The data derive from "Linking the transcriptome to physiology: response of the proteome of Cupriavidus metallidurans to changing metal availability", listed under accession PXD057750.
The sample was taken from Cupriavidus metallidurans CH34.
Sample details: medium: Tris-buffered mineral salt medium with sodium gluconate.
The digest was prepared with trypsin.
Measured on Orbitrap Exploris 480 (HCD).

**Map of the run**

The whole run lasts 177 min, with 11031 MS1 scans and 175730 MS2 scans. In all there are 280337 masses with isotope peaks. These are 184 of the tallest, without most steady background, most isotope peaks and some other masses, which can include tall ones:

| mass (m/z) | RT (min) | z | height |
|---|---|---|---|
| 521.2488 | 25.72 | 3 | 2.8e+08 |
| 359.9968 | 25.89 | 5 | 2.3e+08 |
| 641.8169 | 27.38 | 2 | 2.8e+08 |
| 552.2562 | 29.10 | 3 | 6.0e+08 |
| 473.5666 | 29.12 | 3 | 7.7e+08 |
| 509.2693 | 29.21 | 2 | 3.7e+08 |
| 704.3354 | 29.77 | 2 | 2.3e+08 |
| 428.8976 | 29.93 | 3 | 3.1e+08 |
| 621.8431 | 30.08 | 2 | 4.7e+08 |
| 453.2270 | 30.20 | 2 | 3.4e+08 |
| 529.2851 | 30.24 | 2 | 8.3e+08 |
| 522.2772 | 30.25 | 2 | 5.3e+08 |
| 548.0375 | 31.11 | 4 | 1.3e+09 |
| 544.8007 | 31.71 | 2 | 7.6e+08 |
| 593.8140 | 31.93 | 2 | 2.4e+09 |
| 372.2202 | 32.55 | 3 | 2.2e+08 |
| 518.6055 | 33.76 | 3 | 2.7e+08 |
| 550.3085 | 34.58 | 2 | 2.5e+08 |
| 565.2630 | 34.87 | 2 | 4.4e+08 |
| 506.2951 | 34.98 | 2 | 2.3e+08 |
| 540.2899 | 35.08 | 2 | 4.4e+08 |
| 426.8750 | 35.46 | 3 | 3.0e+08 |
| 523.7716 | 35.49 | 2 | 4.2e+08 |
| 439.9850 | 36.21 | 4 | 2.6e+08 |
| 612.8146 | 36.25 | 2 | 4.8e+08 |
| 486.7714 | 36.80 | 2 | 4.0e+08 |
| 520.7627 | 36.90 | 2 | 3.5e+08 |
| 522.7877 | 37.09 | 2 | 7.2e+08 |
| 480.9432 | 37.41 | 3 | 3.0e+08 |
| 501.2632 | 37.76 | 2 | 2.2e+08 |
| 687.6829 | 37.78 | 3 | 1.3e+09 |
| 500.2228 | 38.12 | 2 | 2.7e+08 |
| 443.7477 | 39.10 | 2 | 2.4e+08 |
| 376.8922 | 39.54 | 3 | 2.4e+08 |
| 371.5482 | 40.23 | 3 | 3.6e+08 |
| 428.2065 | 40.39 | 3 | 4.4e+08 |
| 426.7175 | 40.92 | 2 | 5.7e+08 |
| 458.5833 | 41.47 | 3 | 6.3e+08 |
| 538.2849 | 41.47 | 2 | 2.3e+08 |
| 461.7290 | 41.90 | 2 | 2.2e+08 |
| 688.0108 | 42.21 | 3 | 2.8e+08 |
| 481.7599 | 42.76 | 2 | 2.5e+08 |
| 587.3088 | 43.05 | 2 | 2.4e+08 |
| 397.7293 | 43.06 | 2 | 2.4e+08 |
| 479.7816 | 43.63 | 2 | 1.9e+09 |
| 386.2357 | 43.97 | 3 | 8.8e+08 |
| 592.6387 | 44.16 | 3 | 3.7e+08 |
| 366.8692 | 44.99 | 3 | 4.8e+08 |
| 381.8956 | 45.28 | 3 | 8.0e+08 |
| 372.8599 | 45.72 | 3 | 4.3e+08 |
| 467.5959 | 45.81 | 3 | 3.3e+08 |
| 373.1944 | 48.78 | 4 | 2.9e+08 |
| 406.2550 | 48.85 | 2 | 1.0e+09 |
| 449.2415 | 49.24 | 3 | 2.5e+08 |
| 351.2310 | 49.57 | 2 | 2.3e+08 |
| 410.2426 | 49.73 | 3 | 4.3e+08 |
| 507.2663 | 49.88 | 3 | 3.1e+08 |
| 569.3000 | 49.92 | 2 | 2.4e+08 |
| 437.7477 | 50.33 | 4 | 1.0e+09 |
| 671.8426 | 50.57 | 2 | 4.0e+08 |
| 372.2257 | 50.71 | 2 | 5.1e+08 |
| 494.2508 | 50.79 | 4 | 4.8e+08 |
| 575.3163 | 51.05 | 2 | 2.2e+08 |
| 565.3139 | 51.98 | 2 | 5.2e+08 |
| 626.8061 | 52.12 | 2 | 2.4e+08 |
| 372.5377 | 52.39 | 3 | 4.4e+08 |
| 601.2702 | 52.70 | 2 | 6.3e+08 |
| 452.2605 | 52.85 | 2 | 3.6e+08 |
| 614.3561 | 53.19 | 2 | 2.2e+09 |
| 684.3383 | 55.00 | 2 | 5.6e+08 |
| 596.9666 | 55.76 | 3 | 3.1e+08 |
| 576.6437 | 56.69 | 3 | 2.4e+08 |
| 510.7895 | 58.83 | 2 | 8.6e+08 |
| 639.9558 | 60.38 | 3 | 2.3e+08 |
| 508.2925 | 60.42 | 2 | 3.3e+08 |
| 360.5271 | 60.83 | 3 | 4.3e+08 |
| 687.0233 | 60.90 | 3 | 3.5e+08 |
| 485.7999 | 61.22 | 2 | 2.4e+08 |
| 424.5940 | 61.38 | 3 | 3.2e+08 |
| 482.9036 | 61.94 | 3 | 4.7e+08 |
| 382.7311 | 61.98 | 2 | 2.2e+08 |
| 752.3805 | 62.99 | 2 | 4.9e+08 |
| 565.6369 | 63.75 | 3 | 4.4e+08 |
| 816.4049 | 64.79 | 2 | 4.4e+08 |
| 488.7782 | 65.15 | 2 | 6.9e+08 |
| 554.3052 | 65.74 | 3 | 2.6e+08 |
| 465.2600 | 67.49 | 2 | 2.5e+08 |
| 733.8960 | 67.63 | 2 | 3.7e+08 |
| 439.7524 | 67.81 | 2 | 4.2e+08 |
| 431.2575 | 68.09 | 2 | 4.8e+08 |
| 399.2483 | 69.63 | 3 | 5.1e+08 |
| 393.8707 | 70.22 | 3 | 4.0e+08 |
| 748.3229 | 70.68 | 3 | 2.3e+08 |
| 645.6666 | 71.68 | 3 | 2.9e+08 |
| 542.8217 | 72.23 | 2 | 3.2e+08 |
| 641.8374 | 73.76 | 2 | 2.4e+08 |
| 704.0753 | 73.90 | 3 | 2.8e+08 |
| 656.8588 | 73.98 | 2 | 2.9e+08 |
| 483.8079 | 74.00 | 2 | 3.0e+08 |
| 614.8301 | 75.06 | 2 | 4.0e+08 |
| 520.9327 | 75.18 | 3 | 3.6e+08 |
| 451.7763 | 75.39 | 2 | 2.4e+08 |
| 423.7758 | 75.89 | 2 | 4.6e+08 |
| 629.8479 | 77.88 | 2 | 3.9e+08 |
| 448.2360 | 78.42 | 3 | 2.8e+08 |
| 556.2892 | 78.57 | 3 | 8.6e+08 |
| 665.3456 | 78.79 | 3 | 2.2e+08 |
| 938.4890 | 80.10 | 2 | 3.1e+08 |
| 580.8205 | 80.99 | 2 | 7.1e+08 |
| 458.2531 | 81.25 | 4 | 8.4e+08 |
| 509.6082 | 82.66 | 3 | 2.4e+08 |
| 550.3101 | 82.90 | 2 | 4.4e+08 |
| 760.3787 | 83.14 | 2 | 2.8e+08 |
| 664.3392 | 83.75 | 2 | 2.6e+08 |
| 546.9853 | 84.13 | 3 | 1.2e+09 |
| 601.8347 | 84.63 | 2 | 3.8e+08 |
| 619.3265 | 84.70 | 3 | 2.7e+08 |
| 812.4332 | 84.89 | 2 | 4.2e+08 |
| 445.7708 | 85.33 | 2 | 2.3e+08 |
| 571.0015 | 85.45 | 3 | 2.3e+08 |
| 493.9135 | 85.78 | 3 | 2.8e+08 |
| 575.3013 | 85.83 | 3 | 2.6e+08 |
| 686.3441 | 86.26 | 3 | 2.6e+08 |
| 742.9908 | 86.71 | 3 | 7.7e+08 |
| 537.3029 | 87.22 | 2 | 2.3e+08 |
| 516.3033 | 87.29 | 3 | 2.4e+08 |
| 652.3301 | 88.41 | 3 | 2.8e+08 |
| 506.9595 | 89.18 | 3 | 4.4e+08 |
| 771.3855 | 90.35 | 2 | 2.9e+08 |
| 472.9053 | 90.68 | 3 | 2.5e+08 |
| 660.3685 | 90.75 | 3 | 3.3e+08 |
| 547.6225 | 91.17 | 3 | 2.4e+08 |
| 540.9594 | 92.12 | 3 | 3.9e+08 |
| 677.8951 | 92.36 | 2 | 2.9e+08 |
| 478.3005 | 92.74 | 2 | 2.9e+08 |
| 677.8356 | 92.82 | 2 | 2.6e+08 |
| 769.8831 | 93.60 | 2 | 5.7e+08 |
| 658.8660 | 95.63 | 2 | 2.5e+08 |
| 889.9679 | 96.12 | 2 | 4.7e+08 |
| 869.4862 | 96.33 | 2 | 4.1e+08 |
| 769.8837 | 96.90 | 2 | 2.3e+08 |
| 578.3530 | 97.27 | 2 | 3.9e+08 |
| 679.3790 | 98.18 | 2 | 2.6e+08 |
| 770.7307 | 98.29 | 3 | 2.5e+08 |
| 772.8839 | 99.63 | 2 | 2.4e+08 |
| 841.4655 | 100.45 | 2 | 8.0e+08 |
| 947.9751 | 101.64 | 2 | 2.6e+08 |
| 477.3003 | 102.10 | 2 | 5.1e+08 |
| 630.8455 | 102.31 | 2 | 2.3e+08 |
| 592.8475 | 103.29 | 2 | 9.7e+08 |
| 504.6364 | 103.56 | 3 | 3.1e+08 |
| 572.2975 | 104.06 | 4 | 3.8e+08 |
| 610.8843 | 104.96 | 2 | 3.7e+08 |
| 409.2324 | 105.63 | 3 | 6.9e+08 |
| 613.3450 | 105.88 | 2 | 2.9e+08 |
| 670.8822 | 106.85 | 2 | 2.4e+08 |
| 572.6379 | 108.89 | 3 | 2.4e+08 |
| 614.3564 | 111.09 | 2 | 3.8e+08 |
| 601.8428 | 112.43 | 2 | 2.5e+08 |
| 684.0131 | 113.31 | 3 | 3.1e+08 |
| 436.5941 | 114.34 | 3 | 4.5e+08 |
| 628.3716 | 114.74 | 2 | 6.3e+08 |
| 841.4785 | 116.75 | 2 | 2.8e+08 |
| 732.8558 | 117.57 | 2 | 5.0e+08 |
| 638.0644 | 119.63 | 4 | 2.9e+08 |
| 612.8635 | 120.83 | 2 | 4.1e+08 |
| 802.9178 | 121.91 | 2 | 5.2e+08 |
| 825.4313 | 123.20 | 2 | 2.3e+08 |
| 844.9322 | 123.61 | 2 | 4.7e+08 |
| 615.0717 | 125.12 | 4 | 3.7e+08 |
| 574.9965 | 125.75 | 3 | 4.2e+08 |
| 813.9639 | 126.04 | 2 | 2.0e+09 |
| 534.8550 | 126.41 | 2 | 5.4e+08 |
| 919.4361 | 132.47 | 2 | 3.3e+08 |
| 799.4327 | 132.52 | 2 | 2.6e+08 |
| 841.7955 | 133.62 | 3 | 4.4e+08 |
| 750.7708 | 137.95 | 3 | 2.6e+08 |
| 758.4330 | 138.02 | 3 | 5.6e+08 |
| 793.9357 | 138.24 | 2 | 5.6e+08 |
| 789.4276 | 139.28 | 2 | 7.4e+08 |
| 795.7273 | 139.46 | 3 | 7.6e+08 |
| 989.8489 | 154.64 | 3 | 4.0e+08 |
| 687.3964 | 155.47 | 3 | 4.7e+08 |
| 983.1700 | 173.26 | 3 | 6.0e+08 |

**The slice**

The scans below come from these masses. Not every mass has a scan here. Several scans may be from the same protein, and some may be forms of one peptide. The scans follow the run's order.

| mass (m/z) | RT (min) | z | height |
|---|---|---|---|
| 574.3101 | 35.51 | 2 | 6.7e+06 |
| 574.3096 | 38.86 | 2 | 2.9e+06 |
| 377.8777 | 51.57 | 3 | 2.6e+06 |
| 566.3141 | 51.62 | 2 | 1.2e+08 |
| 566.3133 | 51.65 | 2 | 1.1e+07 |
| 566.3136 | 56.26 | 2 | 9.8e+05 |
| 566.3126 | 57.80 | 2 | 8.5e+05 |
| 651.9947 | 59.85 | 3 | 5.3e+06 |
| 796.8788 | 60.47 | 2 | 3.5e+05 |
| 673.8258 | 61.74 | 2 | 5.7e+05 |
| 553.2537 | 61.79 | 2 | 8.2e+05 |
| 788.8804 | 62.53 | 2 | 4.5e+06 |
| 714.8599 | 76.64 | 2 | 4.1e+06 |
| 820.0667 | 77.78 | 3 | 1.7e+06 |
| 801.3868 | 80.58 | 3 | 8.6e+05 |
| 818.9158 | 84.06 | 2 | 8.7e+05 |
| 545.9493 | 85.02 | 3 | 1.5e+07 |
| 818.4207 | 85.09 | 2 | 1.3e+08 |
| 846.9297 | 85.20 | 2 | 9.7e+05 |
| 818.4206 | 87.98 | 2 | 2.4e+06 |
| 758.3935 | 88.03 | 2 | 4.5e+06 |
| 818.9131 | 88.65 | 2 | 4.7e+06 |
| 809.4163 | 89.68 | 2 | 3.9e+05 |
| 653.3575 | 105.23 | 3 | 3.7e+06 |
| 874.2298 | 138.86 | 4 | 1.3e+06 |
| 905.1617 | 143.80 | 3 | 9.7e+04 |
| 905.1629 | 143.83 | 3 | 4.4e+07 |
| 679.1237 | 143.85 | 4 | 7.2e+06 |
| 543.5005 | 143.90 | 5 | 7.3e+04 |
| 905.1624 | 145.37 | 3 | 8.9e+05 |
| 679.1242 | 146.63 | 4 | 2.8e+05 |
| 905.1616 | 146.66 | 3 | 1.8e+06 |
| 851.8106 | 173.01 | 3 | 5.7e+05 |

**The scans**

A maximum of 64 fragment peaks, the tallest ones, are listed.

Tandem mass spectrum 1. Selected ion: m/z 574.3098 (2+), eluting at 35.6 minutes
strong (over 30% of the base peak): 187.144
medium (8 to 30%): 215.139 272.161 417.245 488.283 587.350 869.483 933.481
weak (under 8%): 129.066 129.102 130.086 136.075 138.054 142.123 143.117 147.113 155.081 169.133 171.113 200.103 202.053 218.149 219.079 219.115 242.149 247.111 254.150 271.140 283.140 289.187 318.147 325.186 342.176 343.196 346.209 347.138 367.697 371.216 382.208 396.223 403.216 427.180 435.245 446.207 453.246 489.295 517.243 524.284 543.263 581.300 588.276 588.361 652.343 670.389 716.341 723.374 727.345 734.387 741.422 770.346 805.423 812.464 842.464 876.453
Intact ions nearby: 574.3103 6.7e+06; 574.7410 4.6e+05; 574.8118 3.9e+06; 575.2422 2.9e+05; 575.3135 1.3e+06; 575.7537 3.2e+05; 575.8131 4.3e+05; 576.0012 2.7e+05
Interpreted peaks: 147.113 -> y1, 218.149 -> y2, 289.187 -> y3, 346.209 -> y4, 417.245 -> y5, 488.283 -> y6, 587.350 -> y7, 734.387 -> y8, 367.697 -> y8^2+, 805.423 -> y9, 403.216 -> y9^2+, 876.453 -> y10, 933.481 -> y11, 215.139 -> b2, 272.161 -> b3, 343.196 -> b4, 129.102 -> y1-H2O, 130.086 -> y1-NH3, 670.389 -> y8-CH4SO, 741.422 -> y9-CH4SO, 371.216 -> y9-CH4SO^2+, 812.464 -> y10-CH4SO, 869.483 -> y11-CH4SO, 254.150 -> b3-H2O, 325.186 -> b4-H2O, 396.223 -> b5-H2O, 543.263 -> b6-H2O, 187.144 -> a2, 129.066 -> internal GA, 143.117 -> internal IG-CO, 171.113 -> internal IG, 200.103 -> internal GAA, 219.079 -> internal AM(ox), 219.115 -> internal M(ox)V-CO, 242.149 -> internal IGA, 247.111 -> internal M(ox)V, 271.140 -> internal AAGA, 318.147 -> internal AM(ox)V, 347.138 -> internal GAAM(ox)
Candidates, best first:
- TIGAAM(ox)VAAGAAK (99%)
From: Periplasmic tricarboxylate binding receptor (TctC) (tctC, Q1LHF5)

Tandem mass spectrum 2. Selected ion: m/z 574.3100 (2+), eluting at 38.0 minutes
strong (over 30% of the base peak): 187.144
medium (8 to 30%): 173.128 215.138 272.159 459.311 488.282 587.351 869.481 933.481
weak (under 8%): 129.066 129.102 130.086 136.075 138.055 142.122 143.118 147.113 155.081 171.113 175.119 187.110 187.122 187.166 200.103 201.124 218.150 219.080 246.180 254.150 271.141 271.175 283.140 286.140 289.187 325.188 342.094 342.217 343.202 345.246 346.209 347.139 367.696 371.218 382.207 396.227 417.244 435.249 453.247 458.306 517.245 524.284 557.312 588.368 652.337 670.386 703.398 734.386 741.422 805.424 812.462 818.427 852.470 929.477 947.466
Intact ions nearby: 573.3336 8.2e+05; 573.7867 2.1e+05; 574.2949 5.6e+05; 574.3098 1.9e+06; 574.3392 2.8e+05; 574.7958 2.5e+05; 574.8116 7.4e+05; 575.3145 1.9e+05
The same precursor as scan 1, but 2 min later. Shared peaks include scan 1's y4, y5, y6, y7, y8, y8^2+, y9 and y11.
Interpreted peaks: 147.113 -> y1, 218.150 -> y2, 289.187 -> y3, 346.209 -> y4, 417.244 -> y5, 488.282 -> y6, 587.351 -> y7, 734.386 -> y8, 367.696 -> y8^2+, 805.424 -> y9, 933.481 -> y11, 215.138 -> b2, 272.159 -> b3, 343.202 -> b4, 129.102 -> y1-H2O, 130.086 -> y1-NH3, 201.124 -> y2-NH3, 271.175 -> y3-H2O, 670.386 -> y8-CH4SO, 741.422 -> y9-CH4SO, 812.462 -> y10-CH4SO, 869.481 -> y11-CH4SO, 254.150 -> b3-H2O, 325.188 -> b4-H2O, 396.227 -> b5-H2O, 187.144 -> a2, 129.066 -> internal GA, 143.118 -> internal IG-CO, 171.113 -> internal IG, 200.103 -> internal GAA, 219.080 -> internal AM(ox), 271.141 -> internal AAGA, 347.139 -> internal GAAM(ox)
Candidates, best first:
- TIGAAM(ox)VAAGAAK (99%)
From: Periplasmic tricarboxylate binding receptor (TctC) (tctC, Q1LHF5)

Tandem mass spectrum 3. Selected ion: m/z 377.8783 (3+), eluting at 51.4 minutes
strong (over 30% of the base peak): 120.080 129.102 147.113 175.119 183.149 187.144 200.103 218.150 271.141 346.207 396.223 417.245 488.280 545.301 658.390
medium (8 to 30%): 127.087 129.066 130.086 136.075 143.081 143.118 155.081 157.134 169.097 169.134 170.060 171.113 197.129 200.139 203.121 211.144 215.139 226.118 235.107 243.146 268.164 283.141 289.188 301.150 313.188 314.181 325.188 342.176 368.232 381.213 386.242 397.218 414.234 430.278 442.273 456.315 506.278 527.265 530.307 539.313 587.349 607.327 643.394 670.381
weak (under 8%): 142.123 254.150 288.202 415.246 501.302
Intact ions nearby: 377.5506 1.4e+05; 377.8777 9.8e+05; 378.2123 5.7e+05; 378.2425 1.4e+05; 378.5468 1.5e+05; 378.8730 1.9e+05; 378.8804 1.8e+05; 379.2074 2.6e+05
Relative to scan 1, the neutral mass is about 15.99 Da lighter. The peaks in common include scan 1's b2, y1, y2, y3, y4, y5, y6 and y7.
Interpreted peaks: 147.113 -> y1, 218.150 -> y2, 289.188 -> y3, 346.207 -> y4, 417.245 -> y5, 488.280 -> y6, 587.349 -> y7, 215.139 -> b2, 414.234 -> b5, 129.102 -> y1-H2O, 130.086 -> y1-NH3, 200.139 -> y2-H2O, 197.129 -> b2-H2O, 254.150 -> b3-H2O, 325.188 -> b4-H2O, 396.223 -> b5-H2O, 527.265 -> b6-H2O, 187.144 -> a2, 386.242 -> a5, 200.103 -> internal GAA, 271.141 -> internal AAGA, 313.188 -> internal IGAA
Candidates, best first:
- TIGAAMVAAGAAK (99%)
From: Periplasmic tricarboxylate binding receptor (TctC) (tctC, Q1LHF5)

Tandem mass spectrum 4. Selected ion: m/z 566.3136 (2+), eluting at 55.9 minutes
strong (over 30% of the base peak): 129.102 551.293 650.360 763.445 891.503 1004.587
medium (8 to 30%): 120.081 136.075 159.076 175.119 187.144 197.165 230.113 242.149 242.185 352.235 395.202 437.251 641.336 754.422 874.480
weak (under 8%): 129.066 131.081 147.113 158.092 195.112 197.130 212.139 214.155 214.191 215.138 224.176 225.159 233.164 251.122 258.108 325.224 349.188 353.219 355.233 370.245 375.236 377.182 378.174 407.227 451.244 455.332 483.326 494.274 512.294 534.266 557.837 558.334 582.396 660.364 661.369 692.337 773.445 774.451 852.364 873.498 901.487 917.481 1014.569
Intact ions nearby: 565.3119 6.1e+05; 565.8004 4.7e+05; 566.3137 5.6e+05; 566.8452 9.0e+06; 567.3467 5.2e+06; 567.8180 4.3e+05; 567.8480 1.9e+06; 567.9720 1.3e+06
Against scan 1, this peptide measures about 15.99 Da lighter. Recurring here: scan 1's b2 and y1. Moved by the same mass: that scan's y11 to 917.481.
Interpreted peaks: 147.113 -> y1, 917.481 -> y11, 215.138 -> b2, 129.102 -> y1-H2O, 197.130 -> b2-H2O, 187.144 -> a2
Candidates, best first:
- TIGAAMVAAGAAK (60%)
From: Periplasmic tricarboxylate binding receptor (TctC) (tctC, Q1LHF5), if the peptide is right
Another precursor seems to contribute: KLQLVGVGYR (2+, m/z 566.85): 175.119 -> y1, 242.185 -> b2, 370.245 -> b3, 395.202 -> y3, 483.326 -> b4, 494.274 -> y4, 551.293 -> y5, 582.396 -> b5, 650.360 -> y6, 763.445 -> y7, 891.503 -> y8, 1004.587 -> y9

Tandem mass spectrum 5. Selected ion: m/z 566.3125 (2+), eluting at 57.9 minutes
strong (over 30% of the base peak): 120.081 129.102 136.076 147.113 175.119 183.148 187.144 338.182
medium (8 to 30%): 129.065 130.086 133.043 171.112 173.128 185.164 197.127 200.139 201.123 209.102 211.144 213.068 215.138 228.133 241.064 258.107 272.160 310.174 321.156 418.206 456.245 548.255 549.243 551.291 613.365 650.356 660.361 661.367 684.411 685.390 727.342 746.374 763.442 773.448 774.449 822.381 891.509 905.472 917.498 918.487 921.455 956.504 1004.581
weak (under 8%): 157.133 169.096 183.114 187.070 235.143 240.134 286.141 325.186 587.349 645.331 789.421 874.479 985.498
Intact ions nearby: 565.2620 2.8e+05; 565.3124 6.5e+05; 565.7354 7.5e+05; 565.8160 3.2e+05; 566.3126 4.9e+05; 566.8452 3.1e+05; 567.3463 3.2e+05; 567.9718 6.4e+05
The same neutral mass as scan 3, in a different charge state, but 6 min later. The peaks in common include scan 3's b2, y1 and y7.
Interpreted peaks: 147.113 -> y1, 587.349 -> y7, 789.421 -> y9, 917.498 -> y11, 215.138 -> b2, 272.160 -> b3, 985.498 -> b12, 129.102 -> y1-H2O, 130.086 -> y1-NH3, 200.139 -> y2-H2O, 201.123 -> y2-NH3, 197.127 -> b2-H2O, 325.186 -> b4-H2O, 187.144 -> a2
Candidates, best first:
- TIGAAMVAAGAAK (90%)
From: Periplasmic tricarboxylate binding receptor (TctC) (tctC, Q1LHF5)
Another precursor seems to contribute: KLQLVGVGYR (2+, m/z 566.85): 175.119 -> y1, 338.182 -> y2, 551.291 -> y5, 650.356 -> y6, 763.442 -> y7, 1004.581 -> y9

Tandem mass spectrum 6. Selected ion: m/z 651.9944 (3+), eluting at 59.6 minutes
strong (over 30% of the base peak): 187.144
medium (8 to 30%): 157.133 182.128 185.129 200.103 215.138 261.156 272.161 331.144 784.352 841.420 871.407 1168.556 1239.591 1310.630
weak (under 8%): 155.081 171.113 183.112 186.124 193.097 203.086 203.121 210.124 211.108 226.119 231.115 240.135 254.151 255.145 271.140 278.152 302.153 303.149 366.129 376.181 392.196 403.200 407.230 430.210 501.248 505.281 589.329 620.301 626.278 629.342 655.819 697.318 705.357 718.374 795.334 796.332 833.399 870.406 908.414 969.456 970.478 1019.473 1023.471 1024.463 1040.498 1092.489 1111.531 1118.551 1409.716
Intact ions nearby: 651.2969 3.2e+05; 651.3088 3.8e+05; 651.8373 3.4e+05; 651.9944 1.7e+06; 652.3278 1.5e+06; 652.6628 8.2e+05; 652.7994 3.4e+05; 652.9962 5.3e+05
Against scan 3, the neutral mass is about 822.35 Da heavier. The peaks in common include scan 3's b2. Moved by the same mass: scan 3's y1 to 969.456 (y8 here), y2 to 1040.498 (y9 here), y3 to 1111.531 (y10 here), y4 to 1168.556 (y11 here), y5 to 1239.591 (y12 here).
Interpreted peaks: 261.156 -> y2, 376.181 -> y3, 626.278 -> y5, 697.318 -> y6, 784.352 -> y7, 969.456 -> y8, 1040.498 -> y9, 1111.531 -> y10, 1168.556 -> y11, 1239.591 -> y12, 620.301 -> y12^2+, 1310.630 -> y13, 655.819 -> y13^2+, 1409.716 -> y14, 705.357 -> y14^2+, 215.138 -> b2, 272.161 -> b3, 629.342 -> b14^2+, 1023.471 -> y9-NH3, 833.399 -> y17-NH3^2+, 254.151 -> b3-H2O, 187.144 -> a2, 171.113 -> internal IG, 200.103 -> internal GAA, 203.086 -> internal AM, 203.121 -> internal MV-CO, 231.115 -> internal MV, 271.140 -> internal AAGA, 302.153 -> internal AMV, 331.144 -> internal GAAM, 366.129 -> internal SYD
Candidates, best first:
- TIGAAMVAAGAAK(cam)SASYDNK (90%)
From: Periplasmic tricarboxylate binding receptor (TctC) (tctC, Q1LHF5)

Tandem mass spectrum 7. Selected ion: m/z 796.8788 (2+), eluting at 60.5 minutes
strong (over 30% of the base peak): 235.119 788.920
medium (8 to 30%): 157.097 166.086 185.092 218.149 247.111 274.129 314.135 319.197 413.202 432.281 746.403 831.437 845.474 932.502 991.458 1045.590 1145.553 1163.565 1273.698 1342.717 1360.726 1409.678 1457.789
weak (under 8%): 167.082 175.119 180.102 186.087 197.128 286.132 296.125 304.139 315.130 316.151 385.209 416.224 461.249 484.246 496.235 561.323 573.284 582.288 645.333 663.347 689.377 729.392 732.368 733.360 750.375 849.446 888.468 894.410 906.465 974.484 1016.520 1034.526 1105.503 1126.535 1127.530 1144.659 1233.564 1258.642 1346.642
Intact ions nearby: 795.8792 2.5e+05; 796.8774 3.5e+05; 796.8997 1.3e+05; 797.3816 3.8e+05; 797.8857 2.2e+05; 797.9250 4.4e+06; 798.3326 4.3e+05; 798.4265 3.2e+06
Interpreted peaks: 175.119 -> y1, 461.249 -> y4, 894.410 -> y9, 991.458 -> y10, 496.235 -> y10^2+, 1105.503 -> y11, 1233.564 -> y13, 1346.642 -> y14, 247.111 -> b2
Candidates, best first:
- VM(ox)IGANPGGGFDQTGR (90%)
From: Periplasmic tricarboxylate binding receptor (TctC) (tctC, Q1LHF5)

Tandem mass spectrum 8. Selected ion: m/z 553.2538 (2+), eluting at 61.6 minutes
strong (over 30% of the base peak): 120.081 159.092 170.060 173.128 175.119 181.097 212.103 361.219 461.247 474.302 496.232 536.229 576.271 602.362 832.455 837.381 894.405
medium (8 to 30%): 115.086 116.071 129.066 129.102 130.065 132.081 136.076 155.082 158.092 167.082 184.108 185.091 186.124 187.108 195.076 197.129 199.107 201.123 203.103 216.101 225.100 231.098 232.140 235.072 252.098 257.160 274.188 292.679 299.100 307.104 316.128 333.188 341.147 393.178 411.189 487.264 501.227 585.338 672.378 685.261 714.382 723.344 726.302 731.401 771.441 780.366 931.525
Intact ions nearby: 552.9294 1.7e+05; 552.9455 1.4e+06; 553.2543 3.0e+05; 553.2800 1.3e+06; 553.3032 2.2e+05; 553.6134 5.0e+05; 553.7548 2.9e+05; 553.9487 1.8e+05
Against scan 7, this peptide measures about 487.25 Da lighter. The peaks in common include scan 7's y1, y4, y9 and y10^2+.
Interpreted peaks: 175.119 -> y1, 232.140 -> y2, 333.188 -> y3, 461.247 -> y4, 576.271 -> y5, 723.344 -> y6, 780.366 -> y7, 837.381 -> y8, 894.405 -> y9, 496.232 -> y10^2+, 212.103 -> b2, 158.092 -> y1-NH3, 195.076 -> b2-NH3, 252.098 -> b3-NH3, 184.108 -> a2, 120.081 -> F immonium
Candidates, best first:
- NPGGGFDQTGR (99%)
From: Periplasmic tricarboxylate binding receptor (TctC) (tctC, Q1LHF5)

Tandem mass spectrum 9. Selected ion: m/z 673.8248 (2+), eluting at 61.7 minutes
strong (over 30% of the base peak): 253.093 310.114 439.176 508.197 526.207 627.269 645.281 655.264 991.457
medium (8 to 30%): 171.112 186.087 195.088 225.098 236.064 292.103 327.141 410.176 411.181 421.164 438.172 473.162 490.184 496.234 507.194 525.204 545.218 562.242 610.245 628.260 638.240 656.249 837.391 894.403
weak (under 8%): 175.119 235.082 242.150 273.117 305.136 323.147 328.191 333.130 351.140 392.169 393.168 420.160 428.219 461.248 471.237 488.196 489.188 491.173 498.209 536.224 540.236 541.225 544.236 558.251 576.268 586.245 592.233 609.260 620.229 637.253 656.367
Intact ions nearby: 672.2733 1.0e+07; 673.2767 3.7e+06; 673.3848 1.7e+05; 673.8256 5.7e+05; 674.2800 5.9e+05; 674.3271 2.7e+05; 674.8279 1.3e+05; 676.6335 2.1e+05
Against scan 8, the neutral mass is about 241.14 Da heavier. Shared peaks include that scan's y1, y4, y5, y8, y9 and y10^2+.
Interpreted peaks: 175.119 -> y1, 461.248 -> y4, 576.268 -> y5, 837.391 -> y8, 894.403 -> y9, 991.457 -> y10, 496.234 -> y10^2+, 171.112 -> b2, 242.150 -> b3
Candidates, best first:
- IGANPGGGFDQTGR (90%)
From: Periplasmic tricarboxylate binding receptor (TctC) (tctC, Q1LHF5)

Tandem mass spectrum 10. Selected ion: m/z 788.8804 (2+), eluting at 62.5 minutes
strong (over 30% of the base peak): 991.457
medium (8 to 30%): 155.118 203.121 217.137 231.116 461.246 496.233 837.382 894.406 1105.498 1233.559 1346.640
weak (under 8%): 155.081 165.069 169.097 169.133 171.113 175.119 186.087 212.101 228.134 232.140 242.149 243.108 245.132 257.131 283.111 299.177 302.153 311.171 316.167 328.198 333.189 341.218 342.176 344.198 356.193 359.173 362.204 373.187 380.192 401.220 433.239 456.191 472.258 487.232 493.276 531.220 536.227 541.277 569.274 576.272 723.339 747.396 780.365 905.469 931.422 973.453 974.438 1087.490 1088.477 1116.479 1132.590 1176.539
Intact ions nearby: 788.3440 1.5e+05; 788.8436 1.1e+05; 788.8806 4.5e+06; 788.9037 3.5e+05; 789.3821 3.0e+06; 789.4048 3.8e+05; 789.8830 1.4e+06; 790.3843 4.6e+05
Against scan 7, the neutral mass is about 16.00 Da lighter. The peaks in common include scan 7's y1, y4, y9, y10, y10^2+, y11, y13 and y14. Moved by the same mass: scan 7's b2 to 231.116.
Interpreted peaks: 175.119 -> y1, 232.140 -> y2, 333.189 -> y3, 461.246 -> y4, 576.272 -> y5, 723.339 -> y6, 780.365 -> y7, 837.382 -> y8, 894.406 -> y9, 991.457 -> y10, 496.233 -> y10^2+, 1105.498 -> y11, 1176.539 -> y12, 1233.559 -> y13, 1346.640 -> y14, 231.116 -> b2, 344.198 -> b3, 401.220 -> b4, 472.258 -> b5, 973.453 -> y10-H2O, 974.438 -> y10-NH3, 487.232 -> y10-H2O^2+, 1087.490 -> y11-H2O, 1088.477 -> y11-NH3, 569.274 -> b6-NH3, 203.121 -> a2, 155.081 -> internal PG, 171.113 -> internal IG, 186.087 -> internal AN, 212.101 -> internal NP, 217.137 -> internal MI-CO, 242.149 -> internal IGA, 243.108 -> internal GAN, 245.132 -> internal MI, 302.153 -> internal MIG, 356.193 -> internal IGAN, 373.187 -> internal MIGA, 531.220 -> internal PGGGFD
Candidates, best first:
- VMIGANPGGGFDQTGR (99%)
From: Periplasmic tricarboxylate binding receptor (TctC) (tctC, Q1LHF5)

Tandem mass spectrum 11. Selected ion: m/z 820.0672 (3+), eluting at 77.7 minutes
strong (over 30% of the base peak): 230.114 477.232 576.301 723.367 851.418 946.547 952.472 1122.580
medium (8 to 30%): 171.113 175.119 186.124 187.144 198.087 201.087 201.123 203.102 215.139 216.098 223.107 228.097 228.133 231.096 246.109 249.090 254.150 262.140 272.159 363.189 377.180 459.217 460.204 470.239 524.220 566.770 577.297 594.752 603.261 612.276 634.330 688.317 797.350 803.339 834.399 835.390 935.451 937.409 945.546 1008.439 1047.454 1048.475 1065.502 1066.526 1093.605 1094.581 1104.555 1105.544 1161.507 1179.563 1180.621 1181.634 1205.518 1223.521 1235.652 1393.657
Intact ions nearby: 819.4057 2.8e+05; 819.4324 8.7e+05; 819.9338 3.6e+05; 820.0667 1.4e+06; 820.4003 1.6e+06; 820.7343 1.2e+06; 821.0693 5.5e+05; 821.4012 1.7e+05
Interpreted peaks: 262.140 -> y2, 363.189 -> y3, 477.232 -> y4, 576.301 -> y5, 723.367 -> y6, 851.418 -> y7, 952.472 -> y8, 1122.580 -> y10, 1235.652 -> y11, 246.109 -> b3, 937.409 -> b9, 1008.439 -> b10, 1223.521 -> b13, 612.276 -> b13^2+, 1393.657 -> b15, 459.217 -> y4-H2O, 460.204 -> y4-NH3, 230.114 -> y4-H2O^2+, 834.399 -> y7-NH3, 935.451 -> y8-NH3, 1104.555 -> y10-H2O, 1105.544 -> y10-NH3, 228.097 -> b3-H2O, 1047.454 -> b11-H2O, 524.220 -> b11-H2O^2+, 1205.518 -> b13-H2O, 603.261 -> b13-H2O^2+, 688.317 -> b15-H2O^2+, 171.113 -> internal IG, 187.144 -> internal TI-CO, 198.087 -> internal NT-H2O, 215.139 -> internal TI, 216.098 -> internal NT, 254.150 -> internal GTI-H2O, 272.159 -> internal GTI, 377.180 -> internal TQF
Candidates, best first:
- SASYDNK(cam)GGAGGTIGLTQFVNTDK (65%)
From: Periplasmic tricarboxylate binding receptor (TctC) (tctC, Q1LHF5), if the peptide is right

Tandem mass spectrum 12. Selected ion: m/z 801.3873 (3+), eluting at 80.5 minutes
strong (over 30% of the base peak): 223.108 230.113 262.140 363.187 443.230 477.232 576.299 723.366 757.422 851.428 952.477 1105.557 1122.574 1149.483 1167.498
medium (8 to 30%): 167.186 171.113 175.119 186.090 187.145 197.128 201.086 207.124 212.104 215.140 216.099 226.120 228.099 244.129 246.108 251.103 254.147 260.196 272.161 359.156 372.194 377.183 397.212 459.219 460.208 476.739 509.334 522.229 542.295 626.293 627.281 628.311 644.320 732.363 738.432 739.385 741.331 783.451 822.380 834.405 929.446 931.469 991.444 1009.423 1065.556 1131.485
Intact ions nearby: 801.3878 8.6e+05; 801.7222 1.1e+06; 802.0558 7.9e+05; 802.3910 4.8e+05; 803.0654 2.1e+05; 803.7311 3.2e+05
Interpreted peaks: 262.140 -> y2, 363.187 -> y3, 477.232 -> y4, 576.299 -> y5, 723.366 -> y6, 851.428 -> y7, 952.477 -> y8, 476.739 -> y8^2+, 1065.556 -> y9, 1122.574 -> y10, 246.108 -> b3, 1009.423 -> b11, 1167.498 -> b13, 244.129 -> y2-H2O, 459.219 -> y4-H2O, 460.208 -> y4-NH3, 230.113 -> y4-H2O^2+, 834.405 -> y7-NH3, 1105.557 -> y10-NH3, 931.469 -> y19-NH3^2+, 228.099 -> b3-H2O, 1149.483 -> b13-H2O, 171.113 -> internal IG, 187.145 -> internal TI-CO, 197.128 -> internal TI-H2O, 215.140 -> internal TI, 216.099 -> internal NT, 223.108 -> internal SY-CO, 251.103 -> internal SY, 272.161 -> internal GTI, 359.156 -> internal DN(deam)K, 377.183 -> internal TQF
Candidates, best first:
- SASYDN(deam)KGGAGGTIGLTQFVNTDK (90%)
From: Periplasmic tricarboxylate binding receptor (TctC) (tctC, Q1LHF5)

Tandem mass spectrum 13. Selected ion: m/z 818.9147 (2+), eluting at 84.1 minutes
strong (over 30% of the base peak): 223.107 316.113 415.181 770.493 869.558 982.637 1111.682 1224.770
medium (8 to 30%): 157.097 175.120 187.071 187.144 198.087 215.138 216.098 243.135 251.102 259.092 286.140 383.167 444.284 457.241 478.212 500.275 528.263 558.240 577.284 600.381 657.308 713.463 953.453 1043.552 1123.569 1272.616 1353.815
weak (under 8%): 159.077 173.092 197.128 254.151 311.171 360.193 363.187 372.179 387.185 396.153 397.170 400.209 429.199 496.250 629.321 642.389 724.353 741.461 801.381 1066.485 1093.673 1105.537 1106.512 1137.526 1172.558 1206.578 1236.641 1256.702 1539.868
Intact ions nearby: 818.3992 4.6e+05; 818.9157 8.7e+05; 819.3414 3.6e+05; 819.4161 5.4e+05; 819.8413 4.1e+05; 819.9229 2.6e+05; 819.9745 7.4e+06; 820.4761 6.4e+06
Interpreted peaks: 363.187 -> y3, 478.212 -> y4, 577.284 -> y5, 724.353 -> y6, 953.453 -> y8, 1123.569 -> y10, 1236.641 -> y11, 1105.537 -> y10-H2O, 383.167 -> b6-H2O, 496.250 -> b7-H2O
Candidates, best first:
- GGAGGTIGLTQFVN(deam)TDK (90%)
From: Periplasmic tricarboxylate binding receptor (TctC) (tctC, Q1LHF5)

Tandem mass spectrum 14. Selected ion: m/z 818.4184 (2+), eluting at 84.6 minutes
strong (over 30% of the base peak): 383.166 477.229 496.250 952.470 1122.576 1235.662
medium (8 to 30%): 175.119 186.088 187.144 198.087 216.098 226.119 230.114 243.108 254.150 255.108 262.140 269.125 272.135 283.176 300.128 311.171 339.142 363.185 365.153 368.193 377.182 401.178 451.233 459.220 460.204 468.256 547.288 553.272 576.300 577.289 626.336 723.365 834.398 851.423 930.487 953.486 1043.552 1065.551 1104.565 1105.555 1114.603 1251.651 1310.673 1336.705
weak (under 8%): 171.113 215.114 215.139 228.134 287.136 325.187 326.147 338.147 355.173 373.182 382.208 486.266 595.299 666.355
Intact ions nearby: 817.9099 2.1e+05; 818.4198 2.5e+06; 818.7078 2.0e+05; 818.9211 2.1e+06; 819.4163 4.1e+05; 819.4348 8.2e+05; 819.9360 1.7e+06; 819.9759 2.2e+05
Compared with scan 13, the neutral mass is about 0.99 Da lighter. The peaks in common include scan 13's y3. Shifted by that mass: scan 13's y4 to 477.229, y5 to 576.300, y6 to 723.365, y8 to 952.470, y10 to 1122.576.
Interpreted peaks: 262.140 -> y2, 363.185 -> y3, 477.229 -> y4, 576.300 -> y5, 723.365 -> y6, 851.423 -> y7, 952.470 -> y8, 1065.551 -> y9, 1122.576 -> y10, 1235.662 -> y11, 1336.705 -> y12, 186.088 -> b3, 243.108 -> b4, 300.128 -> b5, 401.178 -> b6, 459.220 -> y4-H2O, 460.204 -> y4-NH3, 834.398 -> y7-NH3, 1104.565 -> y10-H2O, 1105.555 -> y10-NH3, 383.166 -> b6-H2O, 496.250 -> b7-H2O, 553.272 -> b8-H2O, 666.355 -> b9-H2O, 215.114 -> a4, 272.135 -> a5, 373.182 -> a6, 171.113 -> internal IG, 187.144 -> internal TI-CO, 198.087 -> internal NT-H2O, 215.139 -> internal TI, 216.098 -> internal NT, 230.114 -> internal TQ, 287.136 -> internal AGGT, 377.182 -> internal TQF
Candidates, best first:
- GGAGGTIGLTQFVNTDK (99%)
From: Periplasmic tricarboxylate binding receptor (TctC) (tctC, Q1LHF5)

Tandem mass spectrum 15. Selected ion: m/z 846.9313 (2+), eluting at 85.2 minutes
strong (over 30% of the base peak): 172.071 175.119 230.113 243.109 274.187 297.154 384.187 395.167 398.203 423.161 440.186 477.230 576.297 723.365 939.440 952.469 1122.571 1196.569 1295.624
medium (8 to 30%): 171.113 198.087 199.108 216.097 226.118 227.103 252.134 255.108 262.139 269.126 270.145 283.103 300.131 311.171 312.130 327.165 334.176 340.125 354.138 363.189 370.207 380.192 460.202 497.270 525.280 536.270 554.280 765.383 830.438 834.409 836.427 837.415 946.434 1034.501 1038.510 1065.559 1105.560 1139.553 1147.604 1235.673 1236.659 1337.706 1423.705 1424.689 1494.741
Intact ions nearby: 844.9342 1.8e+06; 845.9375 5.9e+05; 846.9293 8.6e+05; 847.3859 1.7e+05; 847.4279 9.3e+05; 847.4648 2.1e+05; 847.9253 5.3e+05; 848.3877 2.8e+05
Against scan 14, the neutral mass is about 57.03 Da heavier. The peaks in common include scan 14's y3, y4, y5, y6, y8, y9, y10 and y11. Shifted by that mass: scan 14's b3 to 243.109, b4 to 300.131.
Interpreted peaks: 262.139 -> y2, 363.189 -> y3, 477.230 -> y4, 576.297 -> y5, 723.365 -> y6, 952.469 -> y8, 1065.559 -> y9, 1122.571 -> y10, 1235.673 -> y11, 172.071 -> b2, 243.109 -> b3, 300.131 -> b4, 460.202 -> y4-NH3, 834.409 -> y7-NH3, 1105.560 -> y10-NH3, 440.186 -> b6-H2O, 198.087 -> internal GGT-H2O, 216.097 -> internal GGT
Candidates, best first:
- (cam)-GGAGGTIGLTQFVNTDK (70%)
From: Periplasmic tricarboxylate binding receptor (TctC) (tctC, Q1LHF5), if the peptide is right

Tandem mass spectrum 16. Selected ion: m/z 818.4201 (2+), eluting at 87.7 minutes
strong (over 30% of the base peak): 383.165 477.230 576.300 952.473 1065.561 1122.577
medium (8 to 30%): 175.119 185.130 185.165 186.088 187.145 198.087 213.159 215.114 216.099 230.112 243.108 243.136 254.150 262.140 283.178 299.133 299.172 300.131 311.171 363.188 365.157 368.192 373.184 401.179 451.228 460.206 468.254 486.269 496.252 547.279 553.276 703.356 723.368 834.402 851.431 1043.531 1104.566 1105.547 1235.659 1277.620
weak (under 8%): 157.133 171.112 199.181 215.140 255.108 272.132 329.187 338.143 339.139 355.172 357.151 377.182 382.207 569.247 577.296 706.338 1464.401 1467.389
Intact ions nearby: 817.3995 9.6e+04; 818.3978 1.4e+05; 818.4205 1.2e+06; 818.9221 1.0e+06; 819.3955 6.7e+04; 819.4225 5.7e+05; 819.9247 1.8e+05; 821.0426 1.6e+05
The same precursor as scan 14, but 3 min later. The peaks in common include scan 14's y4, y5, y6, y7, y8, y9, y10 and y11.
Interpreted peaks: 262.140 -> y2, 363.188 -> y3, 477.230 -> y4, 576.300 -> y5, 723.368 -> y6, 851.431 -> y7, 952.473 -> y8, 1065.561 -> y9, 1122.577 -> y10, 1235.659 -> y11, 186.088 -> b3, 243.108 -> b4, 300.131 -> b5, 401.179 -> b6, 460.206 -> y4-NH3, 706.338 -> y6-NH3, 834.402 -> y7-NH3, 1104.566 -> y10-H2O, 1105.547 -> y10-NH3, 383.165 -> b6-H2O, 496.252 -> b7-H2O, 553.276 -> b8-H2O, 215.114 -> a4, 373.184 -> a6, 171.112 -> internal IG, 187.145 -> internal TI-CO, 198.087 -> internal NT-H2O, 215.140 -> internal TI, 216.099 -> internal NT, 230.112 -> internal TQ, 377.182 -> internal TQF
Candidates, best first:
- GGAGGTIGLTQFVNTDK (99%)
From: Periplasmic tricarboxylate binding receptor (TctC) (tctC, Q1LHF5)

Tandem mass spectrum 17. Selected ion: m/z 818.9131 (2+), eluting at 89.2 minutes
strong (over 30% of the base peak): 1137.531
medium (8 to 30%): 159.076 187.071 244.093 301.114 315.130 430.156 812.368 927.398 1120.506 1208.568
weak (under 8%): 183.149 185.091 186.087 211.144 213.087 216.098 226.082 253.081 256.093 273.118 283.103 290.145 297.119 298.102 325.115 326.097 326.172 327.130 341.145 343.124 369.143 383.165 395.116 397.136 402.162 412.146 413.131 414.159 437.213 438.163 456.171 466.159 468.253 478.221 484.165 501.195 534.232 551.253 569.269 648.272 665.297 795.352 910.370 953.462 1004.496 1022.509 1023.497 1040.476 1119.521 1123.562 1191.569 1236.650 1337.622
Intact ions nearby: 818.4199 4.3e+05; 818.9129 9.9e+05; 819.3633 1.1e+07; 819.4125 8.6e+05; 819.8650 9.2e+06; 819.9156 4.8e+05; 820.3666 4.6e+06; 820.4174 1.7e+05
Interpreted peaks: none
Candidates, best first: no peptide assigned

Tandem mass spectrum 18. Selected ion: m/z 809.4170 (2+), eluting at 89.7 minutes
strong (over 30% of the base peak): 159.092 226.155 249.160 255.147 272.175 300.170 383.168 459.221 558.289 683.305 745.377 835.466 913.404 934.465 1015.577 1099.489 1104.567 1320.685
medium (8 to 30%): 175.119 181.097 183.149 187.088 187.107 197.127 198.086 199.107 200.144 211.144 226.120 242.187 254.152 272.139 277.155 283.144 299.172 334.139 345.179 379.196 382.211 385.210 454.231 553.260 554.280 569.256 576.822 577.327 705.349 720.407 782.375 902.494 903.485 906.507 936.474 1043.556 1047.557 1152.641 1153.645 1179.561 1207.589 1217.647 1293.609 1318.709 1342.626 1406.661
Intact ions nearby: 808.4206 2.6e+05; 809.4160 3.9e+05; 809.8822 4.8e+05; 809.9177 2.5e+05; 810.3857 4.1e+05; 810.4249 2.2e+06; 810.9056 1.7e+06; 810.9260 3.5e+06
Interpreted peaks: 345.179 -> y3, 459.221 -> y4, 558.289 -> y5, 705.349 -> y6, 934.465 -> y8, 1047.557 -> y9, 1104.567 -> y10, 1217.647 -> y11, 1318.709 -> y12, 226.120 -> y2-H2O, 383.168 -> b6-H2O
Candidates, best first:
- GGAGGTIGLTQFVNTD(-h2o)K (50%)
- GGAGGTIGLTQFVNT(-h2o)DK (40%)
The peaks do not settle the modification site.
From: Periplasmic tricarboxylate binding receptor (TctC) (tctC, Q1LHF5)

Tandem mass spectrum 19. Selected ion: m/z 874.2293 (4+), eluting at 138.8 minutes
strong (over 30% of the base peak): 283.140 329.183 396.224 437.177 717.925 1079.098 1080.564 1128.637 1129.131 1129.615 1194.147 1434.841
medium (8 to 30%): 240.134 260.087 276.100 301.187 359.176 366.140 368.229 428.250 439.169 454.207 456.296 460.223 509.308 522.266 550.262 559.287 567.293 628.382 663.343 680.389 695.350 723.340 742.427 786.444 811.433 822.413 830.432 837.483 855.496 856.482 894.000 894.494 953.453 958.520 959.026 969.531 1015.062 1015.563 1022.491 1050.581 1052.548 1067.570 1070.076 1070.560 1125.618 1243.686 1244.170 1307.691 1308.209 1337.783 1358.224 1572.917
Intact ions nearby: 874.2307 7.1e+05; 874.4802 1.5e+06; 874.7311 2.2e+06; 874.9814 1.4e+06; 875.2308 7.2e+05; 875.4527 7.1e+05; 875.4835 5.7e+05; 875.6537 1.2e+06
Interpreted peaks: 456.296 -> y4, 628.382 -> y6, 742.427 -> y7, 1337.783 -> y12, 1434.841 -> y13, 717.925 -> y13^2+, 786.444 -> y14^2+, 894.000 -> y16^2+, 958.520 -> y17^2+, 1015.062 -> y18^2+, 1050.581 -> y19^2+, 1079.098 -> y20^2+, 1128.637 -> y21^2+, 1194.147 -> y22^2+, 1243.686 -> y23^2+, 1307.691 -> y25^2+, 1358.224 -> y26^2+, 454.207 -> b5, 567.293 -> b6, 1070.076 -> y20-H2O^2+, 366.140 -> b4-NH3, 437.177 -> b5-NH3, 550.262 -> b6-NH3, 663.343 -> b7-NH3, 1070.560 -> b22-NH3^2+, 283.140 -> internal PNA, 329.183 -> internal VTGA, 359.176 -> internal GAVM, 396.224 -> internal PNAL, 509.308 -> internal PNALI, 894.494 -> y16^2+ 13C, 959.026 -> y17^2+ 13C, 1015.563 -> y18^2+ 13C, 1129.131 -> y21^2+ 13C
Candidates, best first:
- GNPNALIVTGAVMVGAIETNHPPVTLK(cam)NATPIAR (70%)
From: Periplasmic tricarboxylate binding receptor (TctC) (tctC, Q1LHF5), if the peptide is right

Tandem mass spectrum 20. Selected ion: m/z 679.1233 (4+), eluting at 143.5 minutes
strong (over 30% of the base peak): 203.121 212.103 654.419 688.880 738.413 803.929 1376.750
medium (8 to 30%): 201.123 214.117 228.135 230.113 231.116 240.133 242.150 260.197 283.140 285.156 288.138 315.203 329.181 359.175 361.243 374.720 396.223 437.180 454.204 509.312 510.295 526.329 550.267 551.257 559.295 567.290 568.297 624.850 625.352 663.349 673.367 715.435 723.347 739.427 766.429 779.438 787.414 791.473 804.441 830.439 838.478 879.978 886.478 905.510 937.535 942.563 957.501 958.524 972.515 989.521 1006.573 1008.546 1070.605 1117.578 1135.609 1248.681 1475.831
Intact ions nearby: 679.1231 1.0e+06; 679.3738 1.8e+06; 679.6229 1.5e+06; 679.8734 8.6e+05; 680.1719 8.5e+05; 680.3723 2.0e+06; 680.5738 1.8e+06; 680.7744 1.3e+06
Interpreted peaks: 260.197 -> y2, 361.243 -> y3, 654.419 -> y6, 791.473 -> y7, 905.510 -> y8, 1006.573 -> y9, 1135.609 -> y10, 1248.681 -> y11, 624.850 -> y11^2+, 1376.750 -> y13, 688.880 -> y13^2+, 1475.831 -> y14, 738.413 -> y14^2+, 803.929 -> y15^2+, 454.204 -> b5, 567.290 -> b6, 779.438 -> b8, 1008.546 -> b11, 559.295 -> y10-H2O^2+, 879.978 -> y17-H2O^2+, 437.180 -> b5-NH3, 550.267 -> b6-NH3, 663.349 -> b7-NH3, 201.123 -> internal VT, 203.121 -> internal VM-CO, 212.103 -> internal NP, 228.135 -> internal GAV, 230.113 -> internal TGA, 231.116 -> internal VM, 242.150 -> internal GAI, 283.140 -> internal PNA, 288.138 -> internal MVG, 329.181 -> internal VTGA, 359.175 -> internal GAVM, 396.223 -> internal PNAL, 625.352 -> y11^2+ 13C
Candidates, best first:
- GNPNALIVTGAVMVGAIETNHPPVTLK (99%)
From: Periplasmic tricarboxylate binding receptor (TctC) (tctC, Q1LHF5)

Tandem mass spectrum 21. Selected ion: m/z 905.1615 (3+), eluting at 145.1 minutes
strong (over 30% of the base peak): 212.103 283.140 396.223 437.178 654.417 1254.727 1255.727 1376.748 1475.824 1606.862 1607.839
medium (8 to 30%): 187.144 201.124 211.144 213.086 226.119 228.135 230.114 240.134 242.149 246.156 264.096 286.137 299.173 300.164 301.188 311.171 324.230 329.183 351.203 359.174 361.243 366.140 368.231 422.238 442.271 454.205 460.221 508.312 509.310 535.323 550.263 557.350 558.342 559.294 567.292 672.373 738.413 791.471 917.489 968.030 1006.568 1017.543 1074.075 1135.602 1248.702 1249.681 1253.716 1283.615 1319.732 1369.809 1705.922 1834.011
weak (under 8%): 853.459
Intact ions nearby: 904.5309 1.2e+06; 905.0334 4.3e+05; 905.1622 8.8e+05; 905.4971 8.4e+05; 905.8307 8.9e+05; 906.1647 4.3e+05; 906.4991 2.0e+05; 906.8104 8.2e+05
The same neutral mass as scan 20, at another charge, but 2 min later. Shared peaks include scan 20's y6, y7, y9, y10, y11, y13, y14 and y14^2+.
Interpreted peaks: 361.243 -> y3, 654.417 -> y6, 791.471 -> y7, 1006.568 -> y9, 1135.602 -> y10, 1248.702 -> y11, 1319.732 -> y12, 1376.748 -> y13, 1475.824 -> y14, 738.413 -> y14^2+, 1606.862 -> y15, 1705.922 -> y16, 853.459 -> y16^2+, 1834.011 -> y18, 917.489 -> y18^2+, 968.030 -> y19^2+, 1017.543 -> y20^2+, 454.205 -> b5, 567.292 -> b6, 559.294 -> y10-H2O^2+, 366.140 -> b4-NH3, 437.178 -> b5-NH3, 550.263 -> b6-NH3, 201.124 -> internal VT, 212.103 -> internal NP, 228.135 -> internal GAV, 230.114 -> internal TGA, 242.149 -> internal GAI, 283.140 -> internal PNA, 299.173 -> internal NAL, 329.183 -> internal VTGA, 359.174 -> internal GAVM, 396.223 -> internal PNAL, 508.312 -> internal PPVTL, 509.310 -> internal PNALI
Candidates, best first:
- GNPNALIVTGAVMVGAIETNHPPVTLK (99%)
From: Periplasmic tricarboxylate binding receptor (TctC) (tctC, Q1LHF5)

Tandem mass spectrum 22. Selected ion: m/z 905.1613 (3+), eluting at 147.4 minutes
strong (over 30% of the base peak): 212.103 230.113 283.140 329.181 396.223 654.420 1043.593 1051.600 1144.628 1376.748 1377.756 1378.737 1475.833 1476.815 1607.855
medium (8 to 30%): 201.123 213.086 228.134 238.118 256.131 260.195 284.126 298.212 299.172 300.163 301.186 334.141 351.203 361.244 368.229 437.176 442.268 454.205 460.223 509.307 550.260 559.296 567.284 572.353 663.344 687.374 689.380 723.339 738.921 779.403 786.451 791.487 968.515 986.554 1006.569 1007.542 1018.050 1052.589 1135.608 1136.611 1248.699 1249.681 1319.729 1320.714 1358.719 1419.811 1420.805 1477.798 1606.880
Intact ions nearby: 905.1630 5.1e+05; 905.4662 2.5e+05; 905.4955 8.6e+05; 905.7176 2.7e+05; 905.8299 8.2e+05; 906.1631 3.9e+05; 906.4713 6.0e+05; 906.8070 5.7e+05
Same precursor as scan 21, but 2 min later. The peaks in common include that scan's y7, y9, y10, y11, y12, y13, y14 and y15.
Interpreted peaks: 260.195 -> y2, 361.244 -> y3, 654.420 -> y6, 791.487 -> y7, 1006.569 -> y9, 1135.608 -> y10, 1248.699 -> y11, 1319.729 -> y12, 1376.748 -> y13, 1475.833 -> y14, 1606.880 -> y15, 454.205 -> b5, 567.284 -> b6, 559.296 -> y10-H2O^2+, 1358.719 -> y13-H2O, 437.176 -> b5-NH3, 550.260 -> b6-NH3, 663.344 -> b7-NH3, 1320.714 -> b14-NH3, 212.103 -> internal TGA-H2O, 228.134 -> internal GAV, 230.113 -> internal TGA, 283.140 -> internal PNA, 298.212 -> internal ALI, 299.172 -> internal NAL, 329.181 -> internal VTGA, 396.223 -> internal PNAL, 509.307 -> internal PNALI, 1136.611 -> y10 13C, 1377.756 -> y13 13C
Candidates, best first:
- GNPNALIVTGAVMVGAIETNHPPVTLK (99%)
From: Periplasmic tricarboxylate binding receptor (TctC) (tctC, Q1LHF5)
Another precursor seems to contribute: DLNKLNQWQFADVTGSLVDQLGVR (3+, m/z 906.14): 572.353 -> y5, 786.451 -> y7, 1043.593 -> y10, 1144.628 -> y11

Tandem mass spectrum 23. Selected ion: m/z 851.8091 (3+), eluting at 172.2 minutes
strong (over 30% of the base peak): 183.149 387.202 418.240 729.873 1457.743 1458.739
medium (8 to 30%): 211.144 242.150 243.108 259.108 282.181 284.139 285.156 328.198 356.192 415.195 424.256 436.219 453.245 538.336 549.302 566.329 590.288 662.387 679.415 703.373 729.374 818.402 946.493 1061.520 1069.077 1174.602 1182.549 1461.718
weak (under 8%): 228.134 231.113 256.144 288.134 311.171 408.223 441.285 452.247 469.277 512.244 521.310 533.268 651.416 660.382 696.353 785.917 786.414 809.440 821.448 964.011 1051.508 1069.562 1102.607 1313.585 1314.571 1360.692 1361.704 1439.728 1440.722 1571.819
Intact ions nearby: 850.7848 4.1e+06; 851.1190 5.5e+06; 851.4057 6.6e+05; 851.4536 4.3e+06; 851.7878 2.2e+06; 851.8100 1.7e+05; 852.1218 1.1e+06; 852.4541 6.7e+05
Interpreted peaks: none
Candidates, best first: not identified

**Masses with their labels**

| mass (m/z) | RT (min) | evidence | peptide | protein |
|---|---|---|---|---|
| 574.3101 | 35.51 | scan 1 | TIGAAM(ox)VAAGAAK | tctC |
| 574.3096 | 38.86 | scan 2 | TIGAAM(ox)VAAGAAK | tctC |
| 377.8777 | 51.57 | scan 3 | TIGAAMVAAGAAK | tctC |
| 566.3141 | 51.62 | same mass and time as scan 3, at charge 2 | TIGAAMVAAGAAK | tctC |
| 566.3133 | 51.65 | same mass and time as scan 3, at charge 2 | TIGAAMVAAGAAK | tctC |
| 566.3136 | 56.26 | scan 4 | TIGAAMVAAGAAK (uncertain) | tctC, if the peptide is right |
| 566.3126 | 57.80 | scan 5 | TIGAAMVAAGAAK | tctC |
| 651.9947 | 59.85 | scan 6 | TIGAAMVAAGAAK(cam)SASYDNK | tctC |
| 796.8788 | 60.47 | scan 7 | VM(ox)IGANPGGGFDQTGR | tctC |
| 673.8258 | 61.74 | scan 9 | IGANPGGGFDQTGR | tctC |
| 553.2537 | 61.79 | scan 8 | NPGGGFDQTGR | tctC |
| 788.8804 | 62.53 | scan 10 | VMIGANPGGGFDQTGR | tctC |
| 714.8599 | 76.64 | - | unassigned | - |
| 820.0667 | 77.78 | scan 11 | SASYDNK(cam)GGAGGTIGLTQFVNTDK (uncertain) | tctC, if the peptide is right |
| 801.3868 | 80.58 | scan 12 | SASYDN(deam)KGGAGGTIGLTQFVNTDK | tctC |
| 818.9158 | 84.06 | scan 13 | GGAGGTIGLTQFVN(deam)TDK | tctC |
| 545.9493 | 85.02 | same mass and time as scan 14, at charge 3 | GGAGGTIGLTQFVNTDK | tctC |
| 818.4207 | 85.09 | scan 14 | GGAGGTIGLTQFVNTDK | tctC |
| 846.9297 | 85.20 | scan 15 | (cam)-GGAGGTIGLTQFVNTDK (uncertain) | tctC, if the peptide is right |
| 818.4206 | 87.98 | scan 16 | GGAGGTIGLTQFVNTDK | tctC |
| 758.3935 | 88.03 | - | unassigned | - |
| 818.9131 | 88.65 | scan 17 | unassigned | - |
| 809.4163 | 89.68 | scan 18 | GGAGGTIGLTQFVNTD(-h2o)K (site uncertain) | tctC |
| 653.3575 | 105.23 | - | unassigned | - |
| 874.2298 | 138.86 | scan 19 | GNPNALIVTGAVMVGAIETNHPPVTLK(cam)NATPIAR (uncertain) | tctC, if the peptide is right |
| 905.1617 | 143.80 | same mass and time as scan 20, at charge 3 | GNPNALIVTGAVMVGAIETNHPPVTLK | tctC |
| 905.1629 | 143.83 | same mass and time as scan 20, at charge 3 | GNPNALIVTGAVMVGAIETNHPPVTLK | tctC |
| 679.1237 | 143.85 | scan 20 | GNPNALIVTGAVMVGAIETNHPPVTLK | tctC |
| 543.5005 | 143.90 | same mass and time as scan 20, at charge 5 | GNPNALIVTGAVMVGAIETNHPPVTLK | tctC |
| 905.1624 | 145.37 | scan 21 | GNPNALIVTGAVMVGAIETNHPPVTLK | tctC |
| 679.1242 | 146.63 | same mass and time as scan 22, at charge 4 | GNPNALIVTGAVMVGAIETNHPPVTLK | tctC |
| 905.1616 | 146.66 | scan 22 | GNPNALIVTGAVMVGAIETNHPPVTLK | tctC |
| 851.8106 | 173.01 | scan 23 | unassigned | - |

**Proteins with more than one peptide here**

- Scans 1, 2, 3, 5, 6, 7, 8, 9, 10, 12, 13, 14, 16, 18, 20, 21 and 22: 8 peptides of Periplasmic tricarboxylate binding receptor (TctC) (tctC, Q1LHF5). These scans cover residues 35-114 of its 322 residues. Scans 4, 11, 15 and 19 may belong here too.